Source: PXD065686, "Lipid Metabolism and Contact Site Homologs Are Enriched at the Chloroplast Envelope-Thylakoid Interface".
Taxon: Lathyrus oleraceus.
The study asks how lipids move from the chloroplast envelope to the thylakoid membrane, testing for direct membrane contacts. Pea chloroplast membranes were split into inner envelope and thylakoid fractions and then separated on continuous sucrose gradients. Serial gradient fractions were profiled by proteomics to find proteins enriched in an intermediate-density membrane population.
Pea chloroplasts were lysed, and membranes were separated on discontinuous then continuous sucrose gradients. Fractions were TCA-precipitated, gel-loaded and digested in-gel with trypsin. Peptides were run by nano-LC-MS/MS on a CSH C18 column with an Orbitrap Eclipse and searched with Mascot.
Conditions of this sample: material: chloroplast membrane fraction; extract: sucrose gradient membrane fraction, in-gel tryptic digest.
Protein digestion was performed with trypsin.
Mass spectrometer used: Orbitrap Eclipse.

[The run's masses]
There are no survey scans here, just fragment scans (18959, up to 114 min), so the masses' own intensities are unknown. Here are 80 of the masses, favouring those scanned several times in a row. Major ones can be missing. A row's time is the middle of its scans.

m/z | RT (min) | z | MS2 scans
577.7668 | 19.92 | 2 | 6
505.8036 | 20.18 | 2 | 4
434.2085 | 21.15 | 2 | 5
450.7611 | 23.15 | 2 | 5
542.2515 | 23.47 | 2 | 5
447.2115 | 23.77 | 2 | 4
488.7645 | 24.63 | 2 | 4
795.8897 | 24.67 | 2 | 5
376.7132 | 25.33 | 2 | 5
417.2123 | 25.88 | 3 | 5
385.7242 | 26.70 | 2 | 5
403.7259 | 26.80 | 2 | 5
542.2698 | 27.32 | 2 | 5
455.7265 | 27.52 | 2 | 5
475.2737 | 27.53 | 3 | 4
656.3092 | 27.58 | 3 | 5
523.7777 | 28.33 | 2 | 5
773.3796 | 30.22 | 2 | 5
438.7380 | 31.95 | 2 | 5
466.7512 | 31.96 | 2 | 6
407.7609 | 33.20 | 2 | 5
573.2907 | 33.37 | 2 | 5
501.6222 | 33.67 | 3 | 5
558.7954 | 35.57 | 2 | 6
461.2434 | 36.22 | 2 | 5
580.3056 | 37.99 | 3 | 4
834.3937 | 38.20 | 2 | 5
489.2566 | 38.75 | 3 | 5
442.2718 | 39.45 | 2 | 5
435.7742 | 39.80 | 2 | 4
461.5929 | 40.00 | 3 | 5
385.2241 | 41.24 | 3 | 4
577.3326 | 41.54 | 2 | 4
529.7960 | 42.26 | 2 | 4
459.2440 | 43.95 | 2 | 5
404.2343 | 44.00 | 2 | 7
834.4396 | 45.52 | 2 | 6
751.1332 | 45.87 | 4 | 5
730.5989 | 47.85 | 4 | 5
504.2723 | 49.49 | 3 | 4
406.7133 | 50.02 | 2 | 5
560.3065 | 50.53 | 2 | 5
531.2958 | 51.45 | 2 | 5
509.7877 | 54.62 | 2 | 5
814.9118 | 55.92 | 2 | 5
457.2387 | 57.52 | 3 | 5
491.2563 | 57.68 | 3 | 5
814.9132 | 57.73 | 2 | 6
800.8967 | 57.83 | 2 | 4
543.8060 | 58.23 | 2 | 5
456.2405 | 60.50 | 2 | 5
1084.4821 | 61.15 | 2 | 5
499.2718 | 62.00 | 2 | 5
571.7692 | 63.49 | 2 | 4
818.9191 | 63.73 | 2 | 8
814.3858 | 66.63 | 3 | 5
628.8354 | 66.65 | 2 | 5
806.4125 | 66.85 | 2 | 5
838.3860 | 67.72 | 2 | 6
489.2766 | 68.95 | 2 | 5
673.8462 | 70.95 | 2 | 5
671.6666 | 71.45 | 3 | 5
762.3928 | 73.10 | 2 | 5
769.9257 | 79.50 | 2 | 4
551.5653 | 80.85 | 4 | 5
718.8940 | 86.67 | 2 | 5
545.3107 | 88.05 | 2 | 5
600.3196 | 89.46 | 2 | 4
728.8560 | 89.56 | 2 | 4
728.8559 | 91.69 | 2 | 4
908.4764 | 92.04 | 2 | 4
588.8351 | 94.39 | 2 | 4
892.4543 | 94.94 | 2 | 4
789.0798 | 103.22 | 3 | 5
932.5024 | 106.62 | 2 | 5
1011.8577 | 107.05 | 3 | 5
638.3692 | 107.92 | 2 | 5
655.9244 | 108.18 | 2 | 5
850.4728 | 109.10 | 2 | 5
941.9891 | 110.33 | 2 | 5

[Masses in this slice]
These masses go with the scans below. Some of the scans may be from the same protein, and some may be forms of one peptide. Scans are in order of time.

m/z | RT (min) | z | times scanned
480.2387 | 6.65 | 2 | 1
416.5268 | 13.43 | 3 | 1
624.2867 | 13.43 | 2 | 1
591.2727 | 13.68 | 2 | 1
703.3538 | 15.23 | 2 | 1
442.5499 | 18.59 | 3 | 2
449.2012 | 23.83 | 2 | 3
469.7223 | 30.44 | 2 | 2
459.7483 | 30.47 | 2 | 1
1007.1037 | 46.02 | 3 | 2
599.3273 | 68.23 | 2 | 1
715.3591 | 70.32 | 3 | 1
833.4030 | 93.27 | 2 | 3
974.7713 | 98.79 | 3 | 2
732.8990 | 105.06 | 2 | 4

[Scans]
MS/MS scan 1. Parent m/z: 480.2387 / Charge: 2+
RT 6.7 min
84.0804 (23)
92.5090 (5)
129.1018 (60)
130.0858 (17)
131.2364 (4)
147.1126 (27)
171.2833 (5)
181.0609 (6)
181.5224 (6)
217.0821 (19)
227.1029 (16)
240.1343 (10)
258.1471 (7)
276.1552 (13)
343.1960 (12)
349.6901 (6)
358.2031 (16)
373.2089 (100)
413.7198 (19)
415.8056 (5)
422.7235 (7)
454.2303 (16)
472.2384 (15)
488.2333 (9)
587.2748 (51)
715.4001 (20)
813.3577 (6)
Matched peaks: 147.11 is y(1), 276.16 is y(2), 373.21 is y(3), 488.23 is y(4), 715.40 is y(6), 358.20 is y(6)²⁺, 422.72 is y(7)²⁺, 472.24 is b(4), 587.27 is b(5), 813.36 is b(7), 129.10 is y(1)-H2O, 130.09 is y(1)-NH3, 258.15 is y(2)-H2O, 349.69 is y(6)-NH3²⁺, 413.72 is y(7)-H2O²⁺, 454.23 is b(4)-H2O, 217.08 is a(2), 227.10 is int(PE), 343.20 is int(KVD), 84.08 is Imm-K-NH3
Candidate: DEKVDPEK (firm)
Source protein: Protein TIC 100 (KIW84_057159, A0A9D4X3G5)

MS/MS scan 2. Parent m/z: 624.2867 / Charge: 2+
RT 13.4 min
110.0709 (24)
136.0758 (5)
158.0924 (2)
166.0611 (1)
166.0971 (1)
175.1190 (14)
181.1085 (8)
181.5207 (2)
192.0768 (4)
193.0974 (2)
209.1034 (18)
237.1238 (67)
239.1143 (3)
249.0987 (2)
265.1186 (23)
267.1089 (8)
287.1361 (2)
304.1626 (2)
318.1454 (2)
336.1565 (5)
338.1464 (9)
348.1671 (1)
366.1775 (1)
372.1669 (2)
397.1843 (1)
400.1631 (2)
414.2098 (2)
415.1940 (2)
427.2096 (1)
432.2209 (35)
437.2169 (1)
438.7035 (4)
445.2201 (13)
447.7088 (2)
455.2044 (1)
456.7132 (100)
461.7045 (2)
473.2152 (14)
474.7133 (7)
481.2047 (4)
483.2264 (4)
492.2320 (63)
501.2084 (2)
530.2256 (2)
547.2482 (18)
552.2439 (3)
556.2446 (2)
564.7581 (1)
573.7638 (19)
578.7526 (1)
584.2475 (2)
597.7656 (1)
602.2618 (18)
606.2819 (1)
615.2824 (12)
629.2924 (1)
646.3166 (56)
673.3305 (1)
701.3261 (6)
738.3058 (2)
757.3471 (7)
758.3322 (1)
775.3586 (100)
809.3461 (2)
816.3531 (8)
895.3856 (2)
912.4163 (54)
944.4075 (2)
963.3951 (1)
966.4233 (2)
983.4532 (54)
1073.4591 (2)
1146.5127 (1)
Matched peaks: 175.12 is y(1), 304.16 is y(2), 432.22 is y(3), 547.25 is y(4), 646.32 is y(5), 775.36 is y(6), 912.42 is y(7), 456.71 is y(7)²⁺, 983.45 is y(8), 492.23 is y(8)²⁺, 1146.51 is y(9), 573.76 is y(9)²⁺, 265.12 is b(2), 336.16 is b(3), 473.22 is b(4), 602.26 is b(5), 701.33 is b(6), 816.35 is b(7), 944.41 is b(8), 1073.46 is b(9), 158.09 is y(1)-NH3, 287.14 is y(2)-NH3, 414.21 is y(3)-H2O, 415.19 is y(3)-NH3, 530.23 is y(4)-NH3, 629.29 is y(5)-NH3, 757.35 is y(6)-H2O, 758.33 is y(6)-NH3, 895.39 is y(7)-NH3, 447.71 is y(7)-H2O²⁺, 966.42 is y(8)-NH3, 483.23 is y(8)-H2O²⁺, 564.76 is y(9)-H2O²⁺, 318.15 is b(3)-H2O, 455.20 is b(4)-H2O, 584.25 is b(5)-H2O, 237.12 is a(2), 445.22 is a(4), 673.33 is a(6), 615.28 is parent-H2O²⁺, 181.11 is int(AH-CO), 209.10 is int(AH), 239.11 is int(HE-CO), 249.10 is int(HE-H2O), 267.11 is int(HE), 338.15 is int(AHE), 348.17 is int(HEV-H2O), 366.18 is int(HEV), 372.17 is int(YAH), 437.22 is int(AHEV), 481.20 is int(HEVD), 501.21 is int(YAHE), 110.07 is Imm-H, 136.08 is Imm-Y
Candidate: TYAHEVDQER (firm)
Source protein: Protein TIC 100 (KIW84_057159, A0A9D4X3G5)

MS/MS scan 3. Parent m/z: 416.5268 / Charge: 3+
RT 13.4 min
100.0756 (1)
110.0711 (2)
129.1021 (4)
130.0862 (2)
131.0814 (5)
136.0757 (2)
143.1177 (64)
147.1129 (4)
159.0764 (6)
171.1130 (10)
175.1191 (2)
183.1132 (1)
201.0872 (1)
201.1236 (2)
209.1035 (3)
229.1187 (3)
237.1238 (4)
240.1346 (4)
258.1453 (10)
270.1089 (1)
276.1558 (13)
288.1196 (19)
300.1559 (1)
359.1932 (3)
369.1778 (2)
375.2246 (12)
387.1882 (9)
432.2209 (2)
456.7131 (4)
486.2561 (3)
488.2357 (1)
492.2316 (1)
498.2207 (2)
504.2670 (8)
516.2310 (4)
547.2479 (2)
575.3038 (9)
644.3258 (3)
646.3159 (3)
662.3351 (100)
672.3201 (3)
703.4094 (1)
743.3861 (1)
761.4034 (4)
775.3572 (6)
Same neutral mass as scan 2, in a different charge state and at about the same time. Recurring here: scan 2's y(1), y(3), y(4), y(5), y(6), y(7)²⁺ and y(8)²⁺.
Matched peaks: 175.12 is y(1), 432.22 is y(3), 547.25 is y(4), 646.32 is y(5), 775.36 is y(6), 456.71 is y(7)²⁺, 492.23 is y(8)²⁺, 237.12 is a(2), 110.07 is Imm-H, 136.08 is Imm-Y
Candidate: TYAHEVDQER (good)
Source protein: Protein TIC 100 (KIW84_057159, A0A9D4X3G5)

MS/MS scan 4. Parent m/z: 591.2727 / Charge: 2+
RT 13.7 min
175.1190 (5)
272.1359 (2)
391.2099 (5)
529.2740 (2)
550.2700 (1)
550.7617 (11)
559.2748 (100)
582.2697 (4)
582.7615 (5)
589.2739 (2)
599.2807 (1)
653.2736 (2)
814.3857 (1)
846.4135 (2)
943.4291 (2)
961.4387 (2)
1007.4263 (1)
Matched peaks: 175.12 is y(1), 529.27 is y(4), 272.14 is b(2), 653.27 is b(5), 1007.43 is b(8), 599.28 is y(5)-NH3, 846.41 is y(7)-CH4SO, 961.44 is y(8)-CH4SO, 589.27 is b(5)-CH4SO, 814.39 is b(7)-CH4SO, 943.43 is b(8)-CH4SO, 391.21 is a(3), 559.27 is parent-CH4SO²⁺, 582.27 is parent-H2O²⁺, 582.76 is parent-NH3²⁺
Candidate: RDFM[+15.9949]SPQER (good)
Source protein: Protein TIC 100 (KIW84_057159, A0A9D4X3G5)

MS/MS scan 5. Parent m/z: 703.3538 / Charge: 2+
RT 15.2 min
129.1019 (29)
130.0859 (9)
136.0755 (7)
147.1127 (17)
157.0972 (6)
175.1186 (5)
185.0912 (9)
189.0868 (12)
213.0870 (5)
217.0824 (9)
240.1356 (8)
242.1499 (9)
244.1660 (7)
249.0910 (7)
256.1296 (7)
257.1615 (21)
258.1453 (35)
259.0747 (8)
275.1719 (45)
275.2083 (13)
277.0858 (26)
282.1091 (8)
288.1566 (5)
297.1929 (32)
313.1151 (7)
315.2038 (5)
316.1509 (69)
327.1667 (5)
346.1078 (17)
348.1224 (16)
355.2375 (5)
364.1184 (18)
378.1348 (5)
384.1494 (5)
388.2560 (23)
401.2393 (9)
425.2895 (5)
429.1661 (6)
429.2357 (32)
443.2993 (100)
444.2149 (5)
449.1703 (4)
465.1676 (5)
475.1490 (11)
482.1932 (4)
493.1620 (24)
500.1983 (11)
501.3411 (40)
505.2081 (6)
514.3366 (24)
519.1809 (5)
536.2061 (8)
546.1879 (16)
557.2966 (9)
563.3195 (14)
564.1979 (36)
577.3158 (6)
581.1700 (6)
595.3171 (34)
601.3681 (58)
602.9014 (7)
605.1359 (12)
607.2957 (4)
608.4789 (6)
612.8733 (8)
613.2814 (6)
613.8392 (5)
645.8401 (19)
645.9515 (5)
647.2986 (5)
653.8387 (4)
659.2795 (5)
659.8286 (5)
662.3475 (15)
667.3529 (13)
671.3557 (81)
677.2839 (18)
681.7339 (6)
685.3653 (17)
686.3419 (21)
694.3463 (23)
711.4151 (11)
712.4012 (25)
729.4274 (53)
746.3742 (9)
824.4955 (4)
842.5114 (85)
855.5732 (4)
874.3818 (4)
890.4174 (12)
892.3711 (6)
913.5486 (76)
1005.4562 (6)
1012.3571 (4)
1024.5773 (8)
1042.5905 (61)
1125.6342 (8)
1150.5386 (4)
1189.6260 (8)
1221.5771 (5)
Matched peaks: 147.11 is y(1), 275.21 is y(2), 443.30 is y(4), 514.34 is y(5), 601.37 is y(6), 729.43 is y(7), 842.51 is y(8), 913.55 is y(9), 1042.59 is y(10), 1189.63 is y(11), 595.32 is y(11)²⁺, 645.84 is y(12)²⁺, 217.08 is b(2), 364.12 is b(3), 493.16 is b(4), 564.20 is b(5), 677.28 is b(6), 892.37 is b(8), 129.10 is y(1)-H2O, 130.09 is y(1)-NH3, 425.29 is y(4)-H2O, 711.42 is y(7)-H2O, 712.40 is y(7)-NH3, 824.50 is y(8)-H2O, 1024.58 is y(10)-H2O, 1125.63 is y(11)-CH4SO, 563.32 is y(11)-CH4SO²⁺, 613.84 is y(12)-CH4SO²⁺, 346.11 is b(3)-H2O, 429.17 is b(4)-CH4SO, 475.15 is b(4)-H2O, 500.20 is b(5)-CH4SO, 546.19 is b(5)-H2O, 613.28 is b(6)-CH4SO, 189.09 is a(2), 465.17 is a(4), 536.21 is a(5), 671.36 is parent-CH4SO²⁺, 694.35 is parent-H2O²⁺, 240.14 is int(APA), 242.15 is int(LQ), 249.09 is int(TM[+15.9949]), 256.13 is int(SAP), 259.07 is int(M[+15.9949]E-H2O), 277.09 is int(M[+15.9949]E), 297.19 is int(PAK), 327.17 is int(SAPA), 348.12 is int(M[+15.9949]EA), 378.13 is int(TM[+15.9949]E), 449.17 is int(TM[+15.9949]EA)
Candidate: DTM[+15.9949]EALQSAPAKK (firm)
Source protein: Protein TIC 100 (KIW84_057159, A0A9D4X3G5)

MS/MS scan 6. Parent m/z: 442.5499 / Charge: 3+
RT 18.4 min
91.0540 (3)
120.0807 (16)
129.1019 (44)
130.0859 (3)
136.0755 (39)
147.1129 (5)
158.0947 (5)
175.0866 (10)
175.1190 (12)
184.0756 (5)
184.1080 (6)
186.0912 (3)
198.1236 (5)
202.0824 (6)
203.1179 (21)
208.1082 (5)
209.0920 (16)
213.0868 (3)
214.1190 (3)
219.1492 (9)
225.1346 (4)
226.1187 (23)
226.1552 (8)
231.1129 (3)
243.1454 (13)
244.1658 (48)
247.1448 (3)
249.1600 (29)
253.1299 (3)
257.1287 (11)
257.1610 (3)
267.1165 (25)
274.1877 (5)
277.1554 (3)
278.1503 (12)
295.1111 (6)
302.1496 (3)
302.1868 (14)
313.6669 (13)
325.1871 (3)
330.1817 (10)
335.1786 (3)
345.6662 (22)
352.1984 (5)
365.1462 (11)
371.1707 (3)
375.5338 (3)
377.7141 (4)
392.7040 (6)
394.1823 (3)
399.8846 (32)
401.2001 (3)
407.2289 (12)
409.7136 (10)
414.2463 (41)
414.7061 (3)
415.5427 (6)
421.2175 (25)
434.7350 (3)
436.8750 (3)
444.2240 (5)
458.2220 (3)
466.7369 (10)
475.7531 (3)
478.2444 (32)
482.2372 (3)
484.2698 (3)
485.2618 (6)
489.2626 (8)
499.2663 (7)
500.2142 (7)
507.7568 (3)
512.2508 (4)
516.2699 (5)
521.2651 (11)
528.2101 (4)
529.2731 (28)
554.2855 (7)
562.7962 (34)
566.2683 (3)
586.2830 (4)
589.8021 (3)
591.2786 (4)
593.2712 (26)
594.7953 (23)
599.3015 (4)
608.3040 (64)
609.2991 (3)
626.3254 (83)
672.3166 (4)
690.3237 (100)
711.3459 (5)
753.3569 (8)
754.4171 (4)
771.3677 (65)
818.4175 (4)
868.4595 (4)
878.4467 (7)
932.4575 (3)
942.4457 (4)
Matched peaks: 175.12 is y(1), 274.19 is y(2), 478.24 is y(4), 593.27 is y(5), 690.32 is y(6), 345.67 is y(6)²⁺, 818.42 is y(7), 409.71 is y(7)²⁺, 932.46 is y(8), 466.74 is y(8)²⁺, 516.27 is y(9)²⁺, 589.80 is y(10)²⁺, 295.11 is b(2), 394.18 is b(3), 158.09 is y(1)-NH3, 257.16 is y(2)-NH3, 414.25 is y(4)-CH4SO, 231.11 is y(4)-NH3²⁺, 529.27 is y(5)-CH4SO, 626.33 is y(6)-CH4SO, 672.32 is y(6)-H2O, 313.67 is y(6)-CH4SO²⁺, 754.42 is y(7)-CH4SO, 377.71 is y(7)-CH4SO²⁺, 401.20 is y(7)-NH3²⁺, 868.46 is y(8)-CH4SO, 434.74 is y(8)-CH4SO²⁺, 458.22 is y(8)-NH3²⁺, 484.27 is y(9)-CH4SO²⁺, 507.76 is y(9)-NH3²⁺, 330.18 is b(3)-CH4SO, 444.22 is b(4)-CH4SO, 267.12 is a(2), 421.22 is parent-CH4SO³⁺, 436.88 is parent-NH3³⁺, 120.08 is Imm-F
Candidate: M[+15.9949]FVNKPDGM[+15.9949]VR (firm)
Source protein: Protein TIC 100 (KIW84_057159, A0A9D4X3G5)

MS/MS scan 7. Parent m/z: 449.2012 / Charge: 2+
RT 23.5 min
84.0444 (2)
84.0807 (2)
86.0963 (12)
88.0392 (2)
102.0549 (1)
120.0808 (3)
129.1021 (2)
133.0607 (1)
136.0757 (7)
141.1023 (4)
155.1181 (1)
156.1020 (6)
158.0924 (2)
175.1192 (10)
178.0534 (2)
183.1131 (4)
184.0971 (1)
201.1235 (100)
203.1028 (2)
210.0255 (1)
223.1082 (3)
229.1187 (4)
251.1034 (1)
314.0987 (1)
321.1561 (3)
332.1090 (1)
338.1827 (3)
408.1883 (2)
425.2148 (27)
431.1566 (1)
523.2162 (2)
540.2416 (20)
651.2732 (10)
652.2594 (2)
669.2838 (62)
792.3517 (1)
Matched peaks: 175.12 is y(1), 338.18 is y(2), 425.21 is y(3), 540.24 is y(4), 669.28 is y(5), 229.12 is b(2), 158.09 is y(1)-NH3, 321.16 is y(2)-NH3, 408.19 is y(3)-NH3, 523.22 is y(4)-NH3, 651.27 is y(5)-H2O, 652.26 is y(5)-NH3, 88.04 is a(1), 201.12 is a(2), 223.11 is int(SY-CO), 251.10 is int(SY), 314.10 is int(EDS-H2O), 332.11 is int(EDS), 84.04 is Imm-E-H2O, 86.10 is Imm-L/I, 102.05 is Imm-E, 136.08 is Imm-Y
Candidate: DIEDSYR (firm)
Source protein: Protein TIC 100 (KIW84_057159, A0A9D4X3G5)

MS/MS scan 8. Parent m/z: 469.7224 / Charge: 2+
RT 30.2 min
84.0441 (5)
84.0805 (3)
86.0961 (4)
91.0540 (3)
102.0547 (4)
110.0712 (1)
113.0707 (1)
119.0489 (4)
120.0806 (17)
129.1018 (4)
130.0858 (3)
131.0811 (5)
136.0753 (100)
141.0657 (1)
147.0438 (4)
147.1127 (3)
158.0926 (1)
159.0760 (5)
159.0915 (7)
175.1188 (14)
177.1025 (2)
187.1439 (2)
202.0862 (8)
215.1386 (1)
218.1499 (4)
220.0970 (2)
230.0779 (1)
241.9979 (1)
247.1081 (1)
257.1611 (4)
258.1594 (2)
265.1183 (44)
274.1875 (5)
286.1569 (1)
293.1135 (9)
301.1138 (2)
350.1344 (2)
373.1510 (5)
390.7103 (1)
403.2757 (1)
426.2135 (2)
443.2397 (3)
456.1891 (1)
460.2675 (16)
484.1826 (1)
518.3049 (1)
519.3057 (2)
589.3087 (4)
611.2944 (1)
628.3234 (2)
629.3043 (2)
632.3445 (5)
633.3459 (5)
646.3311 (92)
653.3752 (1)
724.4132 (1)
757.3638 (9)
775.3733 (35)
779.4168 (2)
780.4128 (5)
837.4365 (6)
Matched peaks: 175.12 is y(1), 274.19 is y(2), 460.27 is y(3), 589.31 is y(4), 646.33 is y(5), 775.37 is y(6), 293.11 is b(2), 350.13 is b(3), 158.09 is y(1)-NH3, 257.16 is y(2)-NH3, 443.24 is y(3)-NH3, 628.32 is y(5)-H2O, 629.30 is y(5)-NH3, 757.36 is y(6)-H2O, 265.12 is a(2), 258.16 is int(WV-CO), 286.16 is int(WV), 373.15 is int(GEW), 84.04 is Imm-E-H2O, 102.05 is Imm-E, 136.08 is Imm-Y, 159.09 is Imm-W
Candidate: YEGEWVR (firm)
Source protein: Protein TIC 100 (KIW84_057159, A0A9D4X3G5)

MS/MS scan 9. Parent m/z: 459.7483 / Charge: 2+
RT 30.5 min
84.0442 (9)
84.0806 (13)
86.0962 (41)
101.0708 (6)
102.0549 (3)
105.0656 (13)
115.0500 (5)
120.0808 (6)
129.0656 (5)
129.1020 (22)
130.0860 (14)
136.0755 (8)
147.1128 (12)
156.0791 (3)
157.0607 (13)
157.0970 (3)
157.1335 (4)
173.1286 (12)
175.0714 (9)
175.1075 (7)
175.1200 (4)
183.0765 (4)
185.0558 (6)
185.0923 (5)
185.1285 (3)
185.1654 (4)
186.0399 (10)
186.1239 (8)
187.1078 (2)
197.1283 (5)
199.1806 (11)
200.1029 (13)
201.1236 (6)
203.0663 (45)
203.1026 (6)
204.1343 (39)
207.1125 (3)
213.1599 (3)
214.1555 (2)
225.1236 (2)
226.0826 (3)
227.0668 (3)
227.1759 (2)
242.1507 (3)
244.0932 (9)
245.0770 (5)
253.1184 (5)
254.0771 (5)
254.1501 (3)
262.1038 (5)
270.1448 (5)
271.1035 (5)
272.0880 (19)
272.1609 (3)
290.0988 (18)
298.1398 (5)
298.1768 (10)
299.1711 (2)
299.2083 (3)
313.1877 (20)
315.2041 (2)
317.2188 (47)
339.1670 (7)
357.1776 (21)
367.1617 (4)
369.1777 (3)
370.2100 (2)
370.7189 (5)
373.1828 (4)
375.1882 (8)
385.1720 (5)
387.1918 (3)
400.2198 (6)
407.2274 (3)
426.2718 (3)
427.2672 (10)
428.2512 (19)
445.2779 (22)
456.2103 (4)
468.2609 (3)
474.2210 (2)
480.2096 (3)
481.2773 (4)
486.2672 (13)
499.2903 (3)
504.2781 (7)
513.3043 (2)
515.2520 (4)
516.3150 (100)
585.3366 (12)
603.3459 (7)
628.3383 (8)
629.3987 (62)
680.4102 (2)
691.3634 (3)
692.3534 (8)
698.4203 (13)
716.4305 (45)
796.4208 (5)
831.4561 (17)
Matched peaks: 175.12 is y(1), 516.32 is y(4), 603.35 is y(5), 716.43 is y(6), 831.46 is y(7), 203.07 is b(2), 499.29 is y(4)-NH3, 585.34 is y(5)-H2O, 698.42 is y(6)-H2O, 407.23 is y(7)-H2O²⁺, 185.06 is b(2)-H2O, 298.14 is b(3)-H2O, 385.17 is b(4)-H2O, 175.07 is a(2), 86.10 is Imm-L/I
Candidate: SDLSLIDR (firm)
Source protein: Retrotransposon protein (KIW84_014333, A0A9D5GZ02)

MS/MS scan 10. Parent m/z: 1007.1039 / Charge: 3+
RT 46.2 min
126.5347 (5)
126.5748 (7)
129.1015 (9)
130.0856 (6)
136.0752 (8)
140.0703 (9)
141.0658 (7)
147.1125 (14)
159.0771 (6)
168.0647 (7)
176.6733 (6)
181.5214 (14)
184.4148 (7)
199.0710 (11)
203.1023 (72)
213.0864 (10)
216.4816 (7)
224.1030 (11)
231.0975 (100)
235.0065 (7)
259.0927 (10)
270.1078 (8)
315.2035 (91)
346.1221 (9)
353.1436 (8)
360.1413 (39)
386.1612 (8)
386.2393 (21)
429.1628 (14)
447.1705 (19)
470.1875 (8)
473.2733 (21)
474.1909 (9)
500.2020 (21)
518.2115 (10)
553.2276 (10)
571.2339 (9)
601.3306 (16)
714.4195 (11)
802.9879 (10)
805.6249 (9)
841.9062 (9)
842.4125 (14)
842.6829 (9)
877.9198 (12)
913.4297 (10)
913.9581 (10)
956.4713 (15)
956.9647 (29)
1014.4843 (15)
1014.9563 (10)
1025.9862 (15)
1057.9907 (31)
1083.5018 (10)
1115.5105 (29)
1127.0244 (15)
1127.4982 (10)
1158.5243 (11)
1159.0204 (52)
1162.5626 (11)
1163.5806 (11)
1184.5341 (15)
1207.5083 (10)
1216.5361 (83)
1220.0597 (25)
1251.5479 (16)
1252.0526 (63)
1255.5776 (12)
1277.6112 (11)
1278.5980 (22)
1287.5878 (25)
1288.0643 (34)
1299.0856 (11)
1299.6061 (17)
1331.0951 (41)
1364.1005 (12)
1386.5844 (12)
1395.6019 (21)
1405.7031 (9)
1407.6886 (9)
Matched peaks: 147.11 is y(1), 315.20 is y(3), 386.24 is y(4), 473.27 is y(5), 601.33 is y(6), 714.42 is y(7), 1162.56 is y(11), 1277.61 is y(12), 1405.70 is y(13), 841.91 is y(15)²⁺, 956.47 is y(18)²⁺, 1158.52 is y(22)²⁺, 1251.55 is y(24)²⁺, 231.10 is b(2), 360.14 is b(3), 447.17 is b(4), 518.21 is b(5), 129.10 is y(1)-H2O, 130.09 is y(1)-NH3, 1207.51 is y(23)-NH3²⁺, 1386.58 is y(27)-NH3²⁺, 213.09 is b(2)-H2O, 429.16 is b(4)-H2O, 500.20 is b(5)-H2O, 571.23 is b(6)-H2O, 203.10 is a(2), 141.07 is int(SA-H2O), 159.08 is int(SA), 259.09 is int(EE), 136.08 is Imm-Y, 842.41 is y(15)²⁺ iso1, 956.96 is y(18)²⁺ iso1
Candidate: TEESAADSDSDSAANYKDTM[+15.9949]EALQSAPAK (firm)
Source protein: Protein TIC 100 (KIW84_057159, A0A9D4X3G5)

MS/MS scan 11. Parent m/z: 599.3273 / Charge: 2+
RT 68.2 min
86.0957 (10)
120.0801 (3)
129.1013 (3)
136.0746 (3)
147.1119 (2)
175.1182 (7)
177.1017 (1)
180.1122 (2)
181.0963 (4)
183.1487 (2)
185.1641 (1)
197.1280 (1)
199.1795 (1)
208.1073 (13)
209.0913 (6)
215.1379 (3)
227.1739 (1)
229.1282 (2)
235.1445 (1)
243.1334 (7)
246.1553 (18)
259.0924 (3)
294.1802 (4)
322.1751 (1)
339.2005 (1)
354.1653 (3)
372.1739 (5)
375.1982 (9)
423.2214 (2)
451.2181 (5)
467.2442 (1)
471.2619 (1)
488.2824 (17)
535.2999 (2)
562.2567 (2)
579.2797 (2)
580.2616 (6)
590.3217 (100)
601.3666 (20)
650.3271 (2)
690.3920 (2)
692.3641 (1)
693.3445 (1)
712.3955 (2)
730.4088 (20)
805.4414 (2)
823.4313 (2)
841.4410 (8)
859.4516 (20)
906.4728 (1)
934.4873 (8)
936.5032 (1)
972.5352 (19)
Matched peaks: 175.12 is y(1), 246.16 is y(2), 375.20 is y(3), 488.28 is y(4), 601.37 is y(5), 730.41 is y(6), 859.45 is y(7), 972.54 is y(8), 535.30 is y(9)²⁺, 339.20 is b(3), 229.13 is y(2)-NH3, 712.40 is y(6)-H2O, 841.44 is y(7)-H2O, 208.11 is b(2)-H2O, 209.09 is b(2)-NH3, 322.18 is b(3)-NH3, 451.22 is b(4)-NH3, 579.28 is b(5)-H2O, 580.26 is b(5)-NH3, 692.36 is b(6)-H2O, 693.34 is b(6)-NH3, 805.44 is b(7)-H2O, 934.49 is b(8)-H2O, 590.32 is parent-H2O²⁺, 199.18 is int(IL-CO), 215.14 is int(IE-CO), 227.17 is int(IL), 243.13 is int(IE), 259.09 is int(EE), 354.17 is int(IEE-H2O), 372.17 is int(IEE), 86.10 is Imm-L/I
Candidate: QPIEEILEAR (firm)
Source protein: Thiol-disulfide oxidoreductase DCC (KIW84_053328, A0A9D4WQ57)

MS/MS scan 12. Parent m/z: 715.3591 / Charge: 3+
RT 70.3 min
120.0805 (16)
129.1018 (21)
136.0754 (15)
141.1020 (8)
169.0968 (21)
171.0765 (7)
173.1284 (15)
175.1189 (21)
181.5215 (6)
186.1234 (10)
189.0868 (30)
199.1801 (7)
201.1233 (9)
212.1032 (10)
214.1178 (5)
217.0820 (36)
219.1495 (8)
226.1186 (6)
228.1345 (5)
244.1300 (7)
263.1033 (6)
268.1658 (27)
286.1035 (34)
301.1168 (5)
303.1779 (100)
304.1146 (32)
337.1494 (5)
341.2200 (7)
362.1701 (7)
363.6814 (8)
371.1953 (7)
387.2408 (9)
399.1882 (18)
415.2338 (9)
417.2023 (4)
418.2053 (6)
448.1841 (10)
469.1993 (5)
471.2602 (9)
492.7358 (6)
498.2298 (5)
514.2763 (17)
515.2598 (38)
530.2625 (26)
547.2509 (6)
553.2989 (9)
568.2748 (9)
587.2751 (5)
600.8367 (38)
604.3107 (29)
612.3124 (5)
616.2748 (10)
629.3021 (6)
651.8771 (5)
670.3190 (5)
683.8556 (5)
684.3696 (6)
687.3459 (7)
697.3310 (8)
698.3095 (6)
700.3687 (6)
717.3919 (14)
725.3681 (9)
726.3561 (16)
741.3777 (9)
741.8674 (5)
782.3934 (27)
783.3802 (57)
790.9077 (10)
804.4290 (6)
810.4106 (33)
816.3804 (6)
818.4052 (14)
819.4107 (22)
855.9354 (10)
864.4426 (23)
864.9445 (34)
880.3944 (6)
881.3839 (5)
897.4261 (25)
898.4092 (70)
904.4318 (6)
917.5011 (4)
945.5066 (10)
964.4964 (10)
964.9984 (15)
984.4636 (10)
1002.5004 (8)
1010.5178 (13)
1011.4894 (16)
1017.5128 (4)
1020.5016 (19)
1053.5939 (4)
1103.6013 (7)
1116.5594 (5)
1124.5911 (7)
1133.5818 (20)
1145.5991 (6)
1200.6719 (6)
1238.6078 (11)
Matched peaks: 175.12 is y(1), 303.18 is y(2), 418.21 is y(3), 515.26 is y(4), 629.30 is y(5), 726.36 is y(6), 363.68 is y(6)²⁺, 783.38 is y(7), 898.41 is y(8), 1011.49 is y(9), 1238.61 is y(11), 683.86 is y(12)²⁺, 741.38 is y(13)²⁺, 790.91 is y(14)²⁺, 864.44 is y(15)²⁺, 964.50 is y(17)²⁺, 217.08 is b(2), 304.11 is b(3), 417.20 is b(4), 1020.50 is b(9), 1133.58 is b(10), 498.23 is y(4)-NH3, 880.39 is y(8)-H2O, 881.38 is y(8)-NH3, 782.39 is y(14)-NH3²⁺, 855.94 is y(15)-NH3²⁺, 286.10 is b(3)-H2O, 399.19 is b(4)-H2O, 1002.50 is b(9)-H2O, 1116.56 is b(10)-NH3, 189.09 is a(2), 173.13 is int(SI-CO), 201.12 is int(SI), 212.10 is int(PN), 228.13 is int(NL), 244.13 is int(DK), 341.22 is int(NLI), 362.17 is int(FVD), 471.26 is int(DKNL), 120.08 is Imm-F, 864.94 is y(15)²⁺ iso1, 965.00 is y(17)²⁺ iso1
Candidate: SESIFVDKNLIDGPNPN[+0.9840]QR (good)
Source protein: Translocase of chloroplast 34 (TOC34, Q41009)

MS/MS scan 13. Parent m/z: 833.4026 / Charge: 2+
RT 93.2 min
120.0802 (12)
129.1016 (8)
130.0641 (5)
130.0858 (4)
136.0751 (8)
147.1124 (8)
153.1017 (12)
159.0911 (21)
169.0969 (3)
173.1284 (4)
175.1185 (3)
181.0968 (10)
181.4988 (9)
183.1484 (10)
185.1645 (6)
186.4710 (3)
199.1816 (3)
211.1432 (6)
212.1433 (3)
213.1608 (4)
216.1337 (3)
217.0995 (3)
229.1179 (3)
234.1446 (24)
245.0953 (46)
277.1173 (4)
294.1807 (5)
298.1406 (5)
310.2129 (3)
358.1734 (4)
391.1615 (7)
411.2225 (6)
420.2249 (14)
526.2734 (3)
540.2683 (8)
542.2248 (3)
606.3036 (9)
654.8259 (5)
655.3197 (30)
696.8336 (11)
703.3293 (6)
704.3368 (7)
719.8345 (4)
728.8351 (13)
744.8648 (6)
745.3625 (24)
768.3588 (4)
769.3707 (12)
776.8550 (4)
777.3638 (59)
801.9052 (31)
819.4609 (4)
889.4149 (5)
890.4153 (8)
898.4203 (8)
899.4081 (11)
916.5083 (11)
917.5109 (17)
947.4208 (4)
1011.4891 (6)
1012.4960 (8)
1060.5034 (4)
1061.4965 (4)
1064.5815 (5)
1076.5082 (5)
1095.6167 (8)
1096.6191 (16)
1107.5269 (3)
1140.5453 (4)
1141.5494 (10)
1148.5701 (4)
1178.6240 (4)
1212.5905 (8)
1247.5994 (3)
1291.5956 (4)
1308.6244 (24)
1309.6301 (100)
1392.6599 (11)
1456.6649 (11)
Matched peaks: 147.11 is y(1), 234.14 is y(2), 420.22 is y(3), 606.30 is y(4), 769.37 is y(5), 898.42 is y(6), 1011.49 is y(7), 1140.55 is y(8), 1308.62 is y(10), 654.83 is y(10)²⁺, 776.86 is y(12)²⁺, 211.14 is b(2), 358.17 is b(3), 526.27 is b(5), 655.32 is b(6), 1060.50 is b(9), 129.10 is y(1)-H2O, 130.09 is y(1)-NH3, 216.13 is y(2)-H2O, 1291.60 is y(10)-NH3, 719.83 is y(11)-NH3²⁺, 744.86 is y(12)-CH4SO²⁺, 768.36 is y(12)-NH3²⁺, 294.18 is b(3)-CH4SO, 183.15 is a(2), 298.14 is int(PAE), 411.22 is int(PAEL), 540.27 is int(PAELE), 542.22 is int(PM[+15.9949]PAE), 703.33 is int(PAELEY), 136.08 is Imm-Y, 159.09 is Imm-W
Candidate: IPM[+15.9949]PAELEYWWSK (firm)
Source protein: Protein TIC 100 (KIW84_057159, A0A9D4X3G5)

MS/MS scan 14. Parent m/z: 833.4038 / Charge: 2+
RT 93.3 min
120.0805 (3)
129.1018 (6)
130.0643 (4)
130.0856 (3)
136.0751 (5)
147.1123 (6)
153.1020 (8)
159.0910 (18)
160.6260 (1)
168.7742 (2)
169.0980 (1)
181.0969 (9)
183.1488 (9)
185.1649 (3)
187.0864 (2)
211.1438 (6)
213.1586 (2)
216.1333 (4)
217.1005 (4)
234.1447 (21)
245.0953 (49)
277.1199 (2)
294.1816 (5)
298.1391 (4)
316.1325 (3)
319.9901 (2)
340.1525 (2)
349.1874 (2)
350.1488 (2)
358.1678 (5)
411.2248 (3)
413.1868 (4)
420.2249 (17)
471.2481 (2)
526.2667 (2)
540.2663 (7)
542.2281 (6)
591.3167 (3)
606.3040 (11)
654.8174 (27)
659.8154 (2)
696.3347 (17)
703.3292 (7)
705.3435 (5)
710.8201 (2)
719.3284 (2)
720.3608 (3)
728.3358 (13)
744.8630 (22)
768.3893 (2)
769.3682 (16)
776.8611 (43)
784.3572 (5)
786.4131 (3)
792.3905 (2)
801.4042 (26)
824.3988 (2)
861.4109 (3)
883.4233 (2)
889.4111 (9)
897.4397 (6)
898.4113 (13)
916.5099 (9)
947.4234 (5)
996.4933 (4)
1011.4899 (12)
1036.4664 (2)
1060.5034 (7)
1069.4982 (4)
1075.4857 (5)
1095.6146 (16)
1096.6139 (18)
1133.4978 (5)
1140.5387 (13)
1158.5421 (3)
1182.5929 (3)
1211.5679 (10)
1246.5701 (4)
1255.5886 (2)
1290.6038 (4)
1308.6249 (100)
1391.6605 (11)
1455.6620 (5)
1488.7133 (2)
Same precursor as scan 13 and at about the same time. Shared peaks include scan 13's y(4), y(5), y(6), y(7), y(8), y(10), y(10)²⁺ and y(12)²⁺.
Matched peaks: 147.11 is y(1), 234.14 is y(2), 420.22 is y(3), 606.30 is y(4), 769.37 is y(5), 898.41 is y(6), 1011.49 is y(7), 1140.54 is y(8), 1211.57 is y(9), 1308.62 is y(10), 654.82 is y(10)²⁺, 1455.66 is y(11), 728.34 is y(11)²⁺, 776.86 is y(12)²⁺, 211.14 is b(2), 526.27 is b(5), 768.39 is b(7), 897.44 is b(8), 1060.50 is b(9), 1246.57 is b(10), 129.10 is y(1)-H2O, 130.09 is y(1)-NH3, 216.13 is y(2)-H2O, 1290.60 is y(10)-H2O, 1391.66 is y(11)-CH4SO, 696.33 is y(11)-CH4SO²⁺, 719.33 is y(11)-H2O²⁺, 1488.71 is y(12)-CH4SO, 744.86 is y(12)-CH4SO²⁺, 294.18 is b(3)-CH4SO, 591.32 is b(6)-CH4SO, 183.15 is a(2), 801.40 is parent-CH4SO²⁺, 824.40 is parent-H2O²⁺, 169.10 is int(PA), 217.10 is int(PM[+15.9949]-CO), 245.10 is int(PM[+15.9949]), 298.14 is int(PAE), 316.13 is int(M[+15.9949]PA), 350.15 is int(YW), 411.22 is int(PAEL), 413.19 is int(PM[+15.9949]PA), 540.27 is int(PAELE), 542.23 is int(PM[+15.9949]PAE), 703.33 is int(PAELEY), 136.08 is Imm-Y, 159.09 is Imm-W
Candidate: IPM[+15.9949]PAELEYWWSK (firm)
Source protein: Protein TIC 100 (KIW84_057159, A0A9D4X3G5)

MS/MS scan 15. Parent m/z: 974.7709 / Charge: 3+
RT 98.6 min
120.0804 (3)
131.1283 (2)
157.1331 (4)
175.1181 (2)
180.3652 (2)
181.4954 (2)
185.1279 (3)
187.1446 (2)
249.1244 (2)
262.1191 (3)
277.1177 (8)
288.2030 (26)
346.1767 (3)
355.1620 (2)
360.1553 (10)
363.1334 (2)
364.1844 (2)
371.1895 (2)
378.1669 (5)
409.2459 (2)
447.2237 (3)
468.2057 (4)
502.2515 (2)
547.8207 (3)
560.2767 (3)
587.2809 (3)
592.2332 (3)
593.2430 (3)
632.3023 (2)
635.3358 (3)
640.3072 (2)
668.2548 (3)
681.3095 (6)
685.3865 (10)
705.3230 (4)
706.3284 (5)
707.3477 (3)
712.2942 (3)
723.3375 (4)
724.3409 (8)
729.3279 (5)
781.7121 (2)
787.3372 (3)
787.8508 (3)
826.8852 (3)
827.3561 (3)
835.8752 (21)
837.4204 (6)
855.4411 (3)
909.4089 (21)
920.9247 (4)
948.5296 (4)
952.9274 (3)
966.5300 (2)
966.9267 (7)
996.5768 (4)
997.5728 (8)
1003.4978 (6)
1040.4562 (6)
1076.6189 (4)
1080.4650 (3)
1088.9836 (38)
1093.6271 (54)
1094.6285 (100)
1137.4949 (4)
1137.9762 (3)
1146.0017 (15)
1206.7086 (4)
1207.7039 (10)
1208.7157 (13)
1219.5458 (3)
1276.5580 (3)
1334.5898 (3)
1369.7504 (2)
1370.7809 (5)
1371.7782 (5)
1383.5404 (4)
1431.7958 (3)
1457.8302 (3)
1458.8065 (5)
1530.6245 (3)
Matched peaks: 175.12 is y(1), 288.20 is y(2), 1003.50 is y(7), 502.25 is y(7)²⁺, 681.31 is y(10)²⁺, 787.34 is y(12)²⁺, 835.88 is y(13)²⁺, 909.41 is y(14)²⁺, 966.93 is y(15)²⁺, 1040.46 is y(16)²⁺, 1088.98 is y(17)²⁺, 1146.00 is y(18)²⁺, 1219.55 is y(19)²⁺, 1276.56 is y(20)²⁺, 185.13 is b(2), 371.19 is b(4), 632.30 is b(6), 827.36 is y(13)-NH3²⁺, 1080.47 is y(17)-NH3²⁺, 1137.49 is y(18)-NH3²⁺, 468.21 is b(5)-NH3, 729.33 is b(7)-NH3, 157.13 is a(2), 360.16 is int(PFD), 668.25 is int(PPDNED), 120.08 is Imm-F
Candidate: LAADNFNPFDFPPDNEDWREEDLR (firm)
Source protein: Protein TIC 100 (KIW84_057159, A0A9D4X3G5)
Likely also present: FETLSYLPPLTPEQLAK, charge 2, m/z 974.03; its peaks: 277.12 is b(2), 378.17 is b(3), 685.39 is y(6), 996.58 is y(9), 1093.63 is y(10), 1206.71 is y(11)

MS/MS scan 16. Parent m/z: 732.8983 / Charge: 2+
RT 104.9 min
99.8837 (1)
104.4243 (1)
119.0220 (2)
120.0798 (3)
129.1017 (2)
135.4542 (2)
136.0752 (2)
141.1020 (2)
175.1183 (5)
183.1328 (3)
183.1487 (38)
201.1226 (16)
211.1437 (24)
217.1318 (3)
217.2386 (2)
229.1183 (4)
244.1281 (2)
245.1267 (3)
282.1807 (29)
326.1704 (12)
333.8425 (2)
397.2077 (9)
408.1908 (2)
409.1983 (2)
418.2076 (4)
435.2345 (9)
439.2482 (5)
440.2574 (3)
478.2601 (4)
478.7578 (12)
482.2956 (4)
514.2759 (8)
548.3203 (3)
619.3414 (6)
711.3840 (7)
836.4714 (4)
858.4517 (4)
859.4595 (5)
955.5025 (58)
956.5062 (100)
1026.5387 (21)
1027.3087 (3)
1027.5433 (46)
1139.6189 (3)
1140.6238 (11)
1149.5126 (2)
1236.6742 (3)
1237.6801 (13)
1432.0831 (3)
Matched peaks: 175.12 is y(1), 435.23 is y(3), 548.32 is y(4), 711.38 is y(5), 858.45 is y(6), 955.50 is y(7), 478.26 is y(7)²⁺, 1026.54 is y(8), 1139.62 is y(9), 1236.67 is y(10), 229.12 is b(2), 326.17 is b(3), 439.25 is b(4), 418.21 is y(3)-NH3, 201.12 is a(2), 282.18 is int(PIA), 408.19 is int(PFY), 120.08 is Imm-F, 136.08 is Imm-Y
Candidate: DLPIAPFYLPYR (firm)
Source protein: Protein TIC 100 (KIW84_057159, A0A9D4X3G5)

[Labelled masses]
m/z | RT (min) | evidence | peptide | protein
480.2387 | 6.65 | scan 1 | DEKVDPEK | Protein TIC 100 (A0A9D4X3G5)
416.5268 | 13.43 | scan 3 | TYAHEVDQER | Protein TIC 100 (A0A9D4X3G5)
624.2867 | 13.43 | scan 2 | TYAHEVDQER | Protein TIC 100 (A0A9D4X3G5)
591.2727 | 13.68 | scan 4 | RDFM[+15.9949]SPQER | Protein TIC 100 (A0A9D4X3G5)
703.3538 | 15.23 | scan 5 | DTM[+15.9949]EALQSAPAKK | Protein TIC 100 (A0A9D4X3G5)
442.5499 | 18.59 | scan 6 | M[+15.9949]FVNKPDGM[+15.9949]VR | Protein TIC 100 (A0A9D4X3G5)
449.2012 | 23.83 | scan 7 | DIEDSYR | Protein TIC 100 (A0A9D4X3G5)
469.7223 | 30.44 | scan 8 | YEGEWVR | Protein TIC 100 (A0A9D4X3G5)
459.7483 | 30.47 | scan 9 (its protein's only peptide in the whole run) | SDLSLIDR | Retrotransposon protein (A0A9D5GZ02) (rests on one peptide)
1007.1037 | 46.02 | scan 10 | TEESAADSDSDSAANYKDTM[+15.9949]EALQSAPAK | Protein TIC 100 (A0A9D4X3G5)
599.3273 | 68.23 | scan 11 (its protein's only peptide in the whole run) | QPIEEILEAR | Thiol-disulfide oxidoreductase DCC (A0A9D4WQ57) (rests on one peptide)
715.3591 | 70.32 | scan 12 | SESIFVDKNLIDGPNPN[+0.9840]QR | TOC34
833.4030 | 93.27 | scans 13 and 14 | IPM[+15.9949]PAELEYWWSK | Protein TIC 100 (A0A9D4X3G5)
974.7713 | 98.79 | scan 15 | LAADNFNPFDFPPDNEDWREEDLR | Protein TIC 100 (A0A9D4X3G5)
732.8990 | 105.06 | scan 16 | DLPIAPFYLPYR | Protein TIC 100 (A0A9D4X3G5)

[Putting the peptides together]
- Scans 1, 2, 3, 4, 5, 6, 7, 8, 10, 13, 14, 15 and 16: 11 peptides of Protein TIC 100 (KIW84_057159, A0A9D4X3G5). These scans cover residues 52-81, 89-112, 149-160, 228-234, 271-279, 285-291, 381-391, 430-439, 453-465 and 529-536 of its 829 residues.